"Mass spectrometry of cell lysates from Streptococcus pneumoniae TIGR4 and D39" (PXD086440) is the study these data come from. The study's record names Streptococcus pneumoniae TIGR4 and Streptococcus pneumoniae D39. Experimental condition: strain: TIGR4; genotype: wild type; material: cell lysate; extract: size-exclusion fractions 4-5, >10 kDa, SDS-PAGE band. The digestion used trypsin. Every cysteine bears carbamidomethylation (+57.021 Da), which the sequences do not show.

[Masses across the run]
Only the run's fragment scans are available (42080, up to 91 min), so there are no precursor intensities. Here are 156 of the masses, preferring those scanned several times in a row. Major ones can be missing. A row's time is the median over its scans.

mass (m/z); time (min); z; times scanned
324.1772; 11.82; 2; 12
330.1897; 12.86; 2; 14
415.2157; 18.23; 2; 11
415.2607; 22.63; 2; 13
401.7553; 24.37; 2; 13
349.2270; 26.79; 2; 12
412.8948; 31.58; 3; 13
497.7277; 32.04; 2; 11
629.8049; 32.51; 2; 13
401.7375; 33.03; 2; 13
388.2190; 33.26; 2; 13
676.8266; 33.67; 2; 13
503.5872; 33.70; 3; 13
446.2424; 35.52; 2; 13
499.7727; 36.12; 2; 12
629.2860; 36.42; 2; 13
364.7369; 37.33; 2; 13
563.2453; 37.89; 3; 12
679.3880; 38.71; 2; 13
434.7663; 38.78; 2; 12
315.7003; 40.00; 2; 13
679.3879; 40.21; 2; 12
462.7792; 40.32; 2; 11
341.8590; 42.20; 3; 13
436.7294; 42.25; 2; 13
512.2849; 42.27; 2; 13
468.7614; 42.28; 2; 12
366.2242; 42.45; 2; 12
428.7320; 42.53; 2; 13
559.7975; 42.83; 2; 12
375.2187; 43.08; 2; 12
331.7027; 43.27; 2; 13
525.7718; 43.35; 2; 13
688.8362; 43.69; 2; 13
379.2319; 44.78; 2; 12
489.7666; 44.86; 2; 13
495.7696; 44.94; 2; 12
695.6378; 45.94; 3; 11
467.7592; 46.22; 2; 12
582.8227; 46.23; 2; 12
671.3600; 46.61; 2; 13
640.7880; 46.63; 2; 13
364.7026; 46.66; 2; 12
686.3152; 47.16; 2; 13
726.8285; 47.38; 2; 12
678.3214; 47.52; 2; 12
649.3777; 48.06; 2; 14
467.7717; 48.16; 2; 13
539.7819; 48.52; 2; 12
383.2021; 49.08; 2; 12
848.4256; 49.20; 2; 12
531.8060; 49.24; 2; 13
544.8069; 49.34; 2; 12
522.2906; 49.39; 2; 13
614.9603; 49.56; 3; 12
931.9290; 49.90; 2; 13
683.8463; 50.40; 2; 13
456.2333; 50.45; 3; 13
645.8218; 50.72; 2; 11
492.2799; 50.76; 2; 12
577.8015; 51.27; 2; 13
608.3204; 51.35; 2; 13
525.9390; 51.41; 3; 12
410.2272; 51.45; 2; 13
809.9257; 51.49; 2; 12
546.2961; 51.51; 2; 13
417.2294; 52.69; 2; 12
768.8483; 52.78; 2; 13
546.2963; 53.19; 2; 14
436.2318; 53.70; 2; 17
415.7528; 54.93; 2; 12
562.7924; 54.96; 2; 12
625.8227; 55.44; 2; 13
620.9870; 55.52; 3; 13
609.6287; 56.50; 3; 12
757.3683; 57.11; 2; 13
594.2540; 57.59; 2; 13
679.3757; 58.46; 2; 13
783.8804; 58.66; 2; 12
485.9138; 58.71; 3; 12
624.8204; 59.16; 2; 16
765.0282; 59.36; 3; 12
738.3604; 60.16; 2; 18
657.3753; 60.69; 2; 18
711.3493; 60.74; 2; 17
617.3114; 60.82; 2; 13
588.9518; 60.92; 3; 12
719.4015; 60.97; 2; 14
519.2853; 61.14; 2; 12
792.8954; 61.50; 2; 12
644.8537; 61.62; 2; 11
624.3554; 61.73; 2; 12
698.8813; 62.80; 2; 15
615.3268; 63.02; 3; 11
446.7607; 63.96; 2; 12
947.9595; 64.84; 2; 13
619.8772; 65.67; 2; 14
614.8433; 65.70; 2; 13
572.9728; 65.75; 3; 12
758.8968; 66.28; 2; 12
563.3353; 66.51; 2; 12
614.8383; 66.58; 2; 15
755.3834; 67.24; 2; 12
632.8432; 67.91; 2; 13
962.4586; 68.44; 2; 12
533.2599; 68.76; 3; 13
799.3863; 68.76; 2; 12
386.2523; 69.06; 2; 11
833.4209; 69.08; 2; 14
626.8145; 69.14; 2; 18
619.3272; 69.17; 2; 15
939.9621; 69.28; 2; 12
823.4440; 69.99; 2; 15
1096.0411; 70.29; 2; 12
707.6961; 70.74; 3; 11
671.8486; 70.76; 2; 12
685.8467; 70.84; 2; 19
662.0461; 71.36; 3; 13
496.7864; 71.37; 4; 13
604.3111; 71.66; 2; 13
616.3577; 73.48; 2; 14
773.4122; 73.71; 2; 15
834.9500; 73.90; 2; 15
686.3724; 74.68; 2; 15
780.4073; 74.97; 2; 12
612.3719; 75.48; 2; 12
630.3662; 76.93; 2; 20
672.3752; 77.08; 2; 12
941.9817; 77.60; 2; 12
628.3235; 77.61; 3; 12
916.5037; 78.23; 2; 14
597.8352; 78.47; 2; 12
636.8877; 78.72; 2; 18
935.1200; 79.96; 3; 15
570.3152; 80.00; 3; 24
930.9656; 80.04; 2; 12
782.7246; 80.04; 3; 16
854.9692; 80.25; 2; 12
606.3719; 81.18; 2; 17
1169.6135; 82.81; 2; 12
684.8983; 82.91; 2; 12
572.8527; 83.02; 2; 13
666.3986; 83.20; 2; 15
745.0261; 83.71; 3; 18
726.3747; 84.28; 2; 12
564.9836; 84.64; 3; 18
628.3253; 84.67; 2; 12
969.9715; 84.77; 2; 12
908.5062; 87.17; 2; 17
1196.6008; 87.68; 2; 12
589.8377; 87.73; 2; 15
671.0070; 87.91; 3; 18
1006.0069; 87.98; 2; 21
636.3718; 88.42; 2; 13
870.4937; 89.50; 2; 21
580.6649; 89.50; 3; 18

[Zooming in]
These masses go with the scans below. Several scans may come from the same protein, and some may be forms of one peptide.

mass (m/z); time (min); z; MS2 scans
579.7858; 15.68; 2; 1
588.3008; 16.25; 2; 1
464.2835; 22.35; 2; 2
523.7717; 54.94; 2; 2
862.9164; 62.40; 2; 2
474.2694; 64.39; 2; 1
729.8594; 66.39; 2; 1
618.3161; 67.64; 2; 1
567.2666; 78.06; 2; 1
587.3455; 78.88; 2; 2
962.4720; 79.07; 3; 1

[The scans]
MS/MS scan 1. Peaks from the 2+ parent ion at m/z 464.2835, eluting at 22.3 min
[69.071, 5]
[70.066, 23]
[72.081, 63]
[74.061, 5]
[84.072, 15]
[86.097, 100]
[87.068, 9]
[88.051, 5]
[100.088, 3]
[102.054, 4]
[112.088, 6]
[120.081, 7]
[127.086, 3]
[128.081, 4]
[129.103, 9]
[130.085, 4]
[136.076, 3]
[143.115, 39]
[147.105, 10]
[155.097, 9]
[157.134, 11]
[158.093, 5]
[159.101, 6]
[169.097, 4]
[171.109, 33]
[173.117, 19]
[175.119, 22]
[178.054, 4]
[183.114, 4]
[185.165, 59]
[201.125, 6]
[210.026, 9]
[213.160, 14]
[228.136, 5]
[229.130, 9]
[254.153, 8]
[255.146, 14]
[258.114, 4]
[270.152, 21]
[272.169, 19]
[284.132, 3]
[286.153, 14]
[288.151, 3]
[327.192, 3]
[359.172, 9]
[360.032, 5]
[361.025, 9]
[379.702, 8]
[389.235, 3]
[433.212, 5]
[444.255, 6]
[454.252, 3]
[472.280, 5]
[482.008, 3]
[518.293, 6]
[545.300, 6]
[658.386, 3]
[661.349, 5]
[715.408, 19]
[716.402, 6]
Proposed sequence: IVGLTATPR 0.99
From: Type I restriction-modification system, R subunit, putative (SPD_0784, A0A0H2ZP49)
Ions assigned: imm(P) = 70.066, imm(V) = 72.081, imm(T) = 74.061, imm(L/I) = 86.097, imm(R-NH3) = 112.088, y1-NH3 = 158.093, y1 = 175.119, a2 = 185.165, b2 = 213.160, y2-NH3 = 255.146, y2 = 272.169, y4 = 444.255, y5 = 545.300, y6 = 658.386, y7 = 715.408

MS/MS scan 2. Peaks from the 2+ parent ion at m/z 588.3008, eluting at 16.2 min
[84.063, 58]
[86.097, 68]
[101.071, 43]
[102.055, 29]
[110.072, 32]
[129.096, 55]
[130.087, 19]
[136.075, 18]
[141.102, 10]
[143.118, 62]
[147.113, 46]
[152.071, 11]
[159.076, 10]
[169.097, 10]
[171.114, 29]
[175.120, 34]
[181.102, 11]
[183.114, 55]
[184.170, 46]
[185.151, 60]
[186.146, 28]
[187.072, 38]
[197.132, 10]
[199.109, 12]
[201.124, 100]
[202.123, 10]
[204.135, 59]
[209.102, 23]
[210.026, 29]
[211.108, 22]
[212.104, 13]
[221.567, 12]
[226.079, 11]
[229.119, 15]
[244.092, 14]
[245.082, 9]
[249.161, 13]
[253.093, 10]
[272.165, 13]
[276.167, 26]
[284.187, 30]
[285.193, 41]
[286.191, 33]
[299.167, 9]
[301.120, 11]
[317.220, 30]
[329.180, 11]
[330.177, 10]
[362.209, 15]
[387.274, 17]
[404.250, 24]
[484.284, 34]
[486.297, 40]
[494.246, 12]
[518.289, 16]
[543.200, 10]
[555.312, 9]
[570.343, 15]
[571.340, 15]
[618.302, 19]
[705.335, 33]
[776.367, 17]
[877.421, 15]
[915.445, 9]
Proposed sequence: GIQTASGDEIGK 0.99
From: Type I restriction-modification system, R subunit, putative (SPD_0784, A0A0H2ZP49)
Ions assigned: imm(L/I) = 86.097, imm(Q) = 101.071, imm(E) = 102.055, y1-NH3 = 130.087, a2 = 143.118, y1 = 147.113, b2 = 171.114, y2 = 204.135, b3 = 299.167, y3 = 317.220, y10-H2O++ = 494.246, y6 = 618.302, y7 = 705.335, y8 = 776.367, y9 = 877.421

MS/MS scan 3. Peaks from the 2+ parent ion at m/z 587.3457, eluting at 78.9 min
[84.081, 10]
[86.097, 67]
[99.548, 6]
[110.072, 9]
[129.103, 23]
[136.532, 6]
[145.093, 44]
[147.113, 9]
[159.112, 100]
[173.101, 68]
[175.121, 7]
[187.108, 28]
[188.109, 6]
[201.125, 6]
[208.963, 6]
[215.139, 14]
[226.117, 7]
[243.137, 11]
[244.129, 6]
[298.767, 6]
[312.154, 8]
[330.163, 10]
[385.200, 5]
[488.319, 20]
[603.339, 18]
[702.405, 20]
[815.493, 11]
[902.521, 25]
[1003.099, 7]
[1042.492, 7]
Proposed sequence: TAVSLVDILSR 0.99
From: Type I restriction-modification system, R subunit, putative (SPD_0784, A0A0H2ZP49)
Ions assigned: imm(L/I) = 86.097, a2 = 145.093, y1 = 175.121, y4 = 488.319, y5 = 603.339, y6 = 702.405, y7 = 815.493, y8 = 902.521

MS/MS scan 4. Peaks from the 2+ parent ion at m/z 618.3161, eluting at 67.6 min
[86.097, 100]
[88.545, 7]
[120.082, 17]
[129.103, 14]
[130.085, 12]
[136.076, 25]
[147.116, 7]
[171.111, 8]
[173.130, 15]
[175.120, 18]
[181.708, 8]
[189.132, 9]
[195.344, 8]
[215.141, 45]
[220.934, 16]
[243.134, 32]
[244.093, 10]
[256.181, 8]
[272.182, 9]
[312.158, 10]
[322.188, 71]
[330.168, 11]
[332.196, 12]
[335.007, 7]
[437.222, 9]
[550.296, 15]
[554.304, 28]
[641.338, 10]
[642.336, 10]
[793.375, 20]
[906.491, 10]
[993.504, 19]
Proposed sequence: IESLNELDFR 0.99
From: Type I restriction-modification system, R subunit, putative (SPD_0784, A0A0H2ZP49)
Ions assigned: imm(L/I) = 86.097, imm(F) = 120.082, y1 = 175.120, a2 = 215.141, b2 = 243.134, int. NE = 244.093, b3-H2O = 312.158, y2 = 322.188, b3 = 330.168, y3 = 437.222, y4 = 550.296, y6 = 793.375, y8 = 993.504

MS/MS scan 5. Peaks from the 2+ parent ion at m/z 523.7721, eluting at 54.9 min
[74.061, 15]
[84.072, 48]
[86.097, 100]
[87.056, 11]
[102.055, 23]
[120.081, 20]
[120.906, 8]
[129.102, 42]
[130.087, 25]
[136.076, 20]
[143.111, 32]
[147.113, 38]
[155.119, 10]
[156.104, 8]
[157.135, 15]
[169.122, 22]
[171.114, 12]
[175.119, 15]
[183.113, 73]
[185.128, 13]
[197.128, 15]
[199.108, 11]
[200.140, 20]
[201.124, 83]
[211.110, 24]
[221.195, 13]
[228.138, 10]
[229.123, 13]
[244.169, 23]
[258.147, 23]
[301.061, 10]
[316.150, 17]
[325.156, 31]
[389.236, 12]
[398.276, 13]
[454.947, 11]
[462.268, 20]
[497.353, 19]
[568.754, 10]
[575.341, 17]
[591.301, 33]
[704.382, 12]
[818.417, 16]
Proposed sequence: EVNLSDLEK 0.99
From: Type I restriction-modification system, R subunit, putative (SPD_0784, A0A0H2ZP49)
Ions assigned: imm(L/I) = 86.097, imm(N) = 87.056, a1 = 102.055, y1-H2O = 129.102, y1-NH3 = 130.087, y1 = 147.113, a2 = 201.124, b2-H2O = 211.110, y2-H2O = 258.147, int. LSD = 316.150, b3-H2O = 325.156, y3 = 389.236, y5 = 591.301, y6 = 704.382, y7 = 818.417

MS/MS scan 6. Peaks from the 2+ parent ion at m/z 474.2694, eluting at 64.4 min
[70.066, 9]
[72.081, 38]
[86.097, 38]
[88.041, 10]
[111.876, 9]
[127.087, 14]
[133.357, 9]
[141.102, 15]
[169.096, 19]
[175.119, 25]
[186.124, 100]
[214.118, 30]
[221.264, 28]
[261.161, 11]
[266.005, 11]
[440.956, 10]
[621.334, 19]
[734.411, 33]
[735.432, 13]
Proposed sequence: NVLFLADR 0.90
From: Type I restriction-modification system, R subunit, putative (SPD_0784, A0A0H2ZP49)
Ions assigned: imm(V) = 72.081, imm(L/I) = 86.097, imm(D) = 88.041, y1 = 175.119, a2 = 186.124, b2 = 214.118, int. LF = 261.161, y5 = 621.334, y6 = 734.411

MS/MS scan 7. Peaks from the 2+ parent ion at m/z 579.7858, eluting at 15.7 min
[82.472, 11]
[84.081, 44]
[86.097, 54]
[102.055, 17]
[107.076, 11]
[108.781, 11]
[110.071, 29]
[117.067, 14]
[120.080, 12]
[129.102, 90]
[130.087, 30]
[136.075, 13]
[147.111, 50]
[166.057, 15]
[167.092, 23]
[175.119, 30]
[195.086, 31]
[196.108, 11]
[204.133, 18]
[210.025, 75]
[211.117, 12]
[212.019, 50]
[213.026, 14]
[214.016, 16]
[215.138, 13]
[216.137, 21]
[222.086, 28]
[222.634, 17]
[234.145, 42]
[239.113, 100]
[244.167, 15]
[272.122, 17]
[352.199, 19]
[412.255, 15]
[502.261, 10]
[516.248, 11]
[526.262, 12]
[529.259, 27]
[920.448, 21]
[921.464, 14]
Proposed sequence: THLDEESISK 0.99
From: Type I restriction-modification system, R subunit, putative (SPD_0784, A0A0H2ZP49)
Ions assigned: imm(K-NH3) = 84.081, imm(L/I) = 86.097, imm(E) = 102.055, imm(H) = 110.071, y1-H2O = 129.102, y1-NH3 = 130.087, y1 = 147.111, a2 = 211.117, y2-H2O = 216.137, y2 = 234.145, b2 = 239.113, b3 = 352.199, y9++ = 529.259, y8 = 920.448

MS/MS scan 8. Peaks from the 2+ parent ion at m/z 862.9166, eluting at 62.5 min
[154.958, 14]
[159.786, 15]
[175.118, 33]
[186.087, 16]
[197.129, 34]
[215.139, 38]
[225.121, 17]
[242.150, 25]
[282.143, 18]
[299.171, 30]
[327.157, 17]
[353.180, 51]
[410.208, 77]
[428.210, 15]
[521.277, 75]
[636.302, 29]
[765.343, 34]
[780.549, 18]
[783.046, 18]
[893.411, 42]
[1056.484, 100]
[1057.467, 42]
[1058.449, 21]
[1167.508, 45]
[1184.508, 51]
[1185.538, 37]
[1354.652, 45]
Proposed sequence: ELQGLQYQEDQFAR 0.99
From: Type I restriction-modification system, R subunit, putative (SPD_0784, A0A0H2ZP49)
Ions assigned: y1 = 175.118, int. QG = 186.087, a2 = 215.139, b2-H2O = 225.121, int. LQ = 242.150, int. LQG = 299.171, b3-H2O = 353.180, b4-H2O = 410.208, b4 = 428.210, y4 = 521.277, y5 = 636.302, y6 = 765.343, y7 = 893.411, y8 = 1056.484, y9-NH3 = 1167.508, y9 = 1184.508, y11 = 1354.652

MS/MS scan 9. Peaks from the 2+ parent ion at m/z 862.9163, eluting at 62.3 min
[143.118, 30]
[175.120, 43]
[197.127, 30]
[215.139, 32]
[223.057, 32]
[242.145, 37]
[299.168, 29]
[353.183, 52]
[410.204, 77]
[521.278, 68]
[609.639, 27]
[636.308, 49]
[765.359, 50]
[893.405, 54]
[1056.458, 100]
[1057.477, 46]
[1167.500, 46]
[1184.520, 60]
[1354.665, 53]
Same precursor as scan 8 and at about the same time. Shared peaks include that scan's y1, y4, y5, y6, y7, y9 and y11.
Proposed sequence: ELQGLQYQEDQFAR 0.99
From: Type I restriction-modification system, R subunit, putative (SPD_0784, A0A0H2ZP49)
Ions assigned: y1 = 175.120, a2 = 215.139, int. LQG = 299.168, b3-H2O = 353.183, b4-H2O = 410.204, y4 = 521.278, y5 = 636.308, y6 = 765.359, y7 = 893.405, y8 = 1056.458, y9-NH3 = 1167.500, y9 = 1184.520, y11 = 1354.665

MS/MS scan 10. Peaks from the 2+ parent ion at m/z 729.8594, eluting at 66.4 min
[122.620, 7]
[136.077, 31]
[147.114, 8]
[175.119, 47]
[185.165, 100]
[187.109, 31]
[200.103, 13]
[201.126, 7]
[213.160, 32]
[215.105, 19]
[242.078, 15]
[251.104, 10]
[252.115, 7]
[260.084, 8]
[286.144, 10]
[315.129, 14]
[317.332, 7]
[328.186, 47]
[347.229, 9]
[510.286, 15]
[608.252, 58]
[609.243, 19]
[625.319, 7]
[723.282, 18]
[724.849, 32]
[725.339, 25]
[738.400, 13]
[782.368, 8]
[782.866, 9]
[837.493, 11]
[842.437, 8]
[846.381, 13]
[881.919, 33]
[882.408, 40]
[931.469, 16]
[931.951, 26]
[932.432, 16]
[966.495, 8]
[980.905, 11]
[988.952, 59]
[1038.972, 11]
Proposed sequence: GSDYAQVIDYSIK 0.90
From: Type I restriction-modification system, R subunit, putative (SPD_0784, A0A0H2ZP49)
Ions assigned: imm(Y) = 136.077, y1 = 147.114, b3-H2O = 242.078, b3 = 260.084, y3 = 347.229, y4 = 510.286, y5 = 625.319, y6 = 738.400

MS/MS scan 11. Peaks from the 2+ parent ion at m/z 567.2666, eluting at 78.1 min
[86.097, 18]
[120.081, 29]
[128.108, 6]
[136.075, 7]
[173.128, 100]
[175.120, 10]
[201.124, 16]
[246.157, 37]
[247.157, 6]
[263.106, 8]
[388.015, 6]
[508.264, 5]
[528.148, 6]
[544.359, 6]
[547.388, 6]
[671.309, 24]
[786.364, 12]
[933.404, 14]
Proposed sequence: SIFDYFDAR 0.99
From: Type I restriction-modification system, R subunit, putative (SPD_0784, A0A0H2ZP49)
Ions assigned: imm(L/I) = 86.097, imm(F) = 120.081, imm(Y) = 136.075, a2 = 173.128, y1 = 175.120, b2 = 201.124, y2 = 246.157, y5 = 671.309, y7 = 933.404

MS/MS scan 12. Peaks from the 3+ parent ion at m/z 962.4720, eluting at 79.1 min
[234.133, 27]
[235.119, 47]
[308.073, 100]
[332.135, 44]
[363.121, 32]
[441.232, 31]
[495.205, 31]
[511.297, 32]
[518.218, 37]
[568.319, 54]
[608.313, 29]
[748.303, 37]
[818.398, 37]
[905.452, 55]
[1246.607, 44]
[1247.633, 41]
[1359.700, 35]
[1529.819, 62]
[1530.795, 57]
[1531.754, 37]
Proposed sequence: unknown
Some peaks fit a peptide that may have been co-isolated: M[+15.9949]CPIETPEGPNIGLINNLSSYGHLNK (3+), giving b2 = 308.073, y4 = 511.297, y5 = 568.319, b6 = 748.303, y8 = 905.452, y12 = 1359.700

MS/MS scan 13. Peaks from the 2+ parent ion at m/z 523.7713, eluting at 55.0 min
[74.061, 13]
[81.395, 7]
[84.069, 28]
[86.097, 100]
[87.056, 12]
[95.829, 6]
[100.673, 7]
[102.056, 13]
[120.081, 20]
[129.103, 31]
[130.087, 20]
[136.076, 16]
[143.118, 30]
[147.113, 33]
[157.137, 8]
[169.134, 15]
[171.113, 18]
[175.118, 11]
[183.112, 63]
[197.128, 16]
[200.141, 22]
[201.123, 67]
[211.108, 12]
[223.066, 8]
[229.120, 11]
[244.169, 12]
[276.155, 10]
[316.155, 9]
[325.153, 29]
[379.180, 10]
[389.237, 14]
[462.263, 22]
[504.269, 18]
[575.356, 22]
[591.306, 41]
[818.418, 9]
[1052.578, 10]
The same precursor as scan 5 and at about the same time. Recurring here: that scan's y1, y3, y5 and y7.
Proposed sequence: EVNLSDLEK 0.99
From: Type I restriction-modification system, R subunit, putative (SPD_0784, A0A0H2ZP49)
Ions assigned: imm(L/I) = 86.097, imm(N) = 87.056, a1 = 102.056, y1-H2O = 129.103, y1-NH3 = 130.087, y1 = 147.113, a2 = 201.123, b2-H2O = 211.108, b2 = 229.120, y2 = 276.155, b3-H2O = 325.153, y3 = 389.237, y4 = 504.269, y5 = 591.306, y7 = 818.418

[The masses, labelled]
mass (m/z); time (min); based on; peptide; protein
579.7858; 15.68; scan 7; THLDEESISK; Type I restriction-modification system, R subunit, putative (A0A0H2ZP49)
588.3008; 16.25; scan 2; GIQTASGDEIGK; Type I restriction-modification system, R subunit, putative (A0A0H2ZP49)
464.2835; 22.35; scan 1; IVGLTATPR; Type I restriction-modification system, R subunit, putative (A0A0H2ZP49)
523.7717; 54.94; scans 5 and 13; EVNLSDLEK; Type I restriction-modification system, R subunit, putative (A0A0H2ZP49)
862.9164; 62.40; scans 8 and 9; ELQGLQYQEDQFAR; Type I restriction-modification system, R subunit, putative (A0A0H2ZP49)
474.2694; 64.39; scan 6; NVLFLADR; Type I restriction-modification system, R subunit, putative (A0A0H2ZP49)
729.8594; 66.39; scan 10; GSDYAQVIDYSIK; Type I restriction-modification system, R subunit, putative (A0A0H2ZP49)
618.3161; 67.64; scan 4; IESLNELDFR; Type I restriction-modification system, R subunit, putative (A0A0H2ZP49)
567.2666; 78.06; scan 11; SIFDYFDAR; Type I restriction-modification system, R subunit, putative (A0A0H2ZP49)
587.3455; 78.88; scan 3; TAVSLVDILSR; Type I restriction-modification system, R subunit, putative (A0A0H2ZP49)
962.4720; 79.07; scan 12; unassigned; -

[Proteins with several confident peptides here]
- Scans 1, 2, 3, 4, 5, 6, 7, 8, 9, 10, 11 and 13: 10 peptides of Type I restriction-modification system, R subunit, putative (SPD_0784, A0A0H2ZP49). These scans cover residues 381-391, 397-404, 485-502, 604-615, 641-653, 767-780, 794-803, 910-918 and 975-984 of its 1116 residues.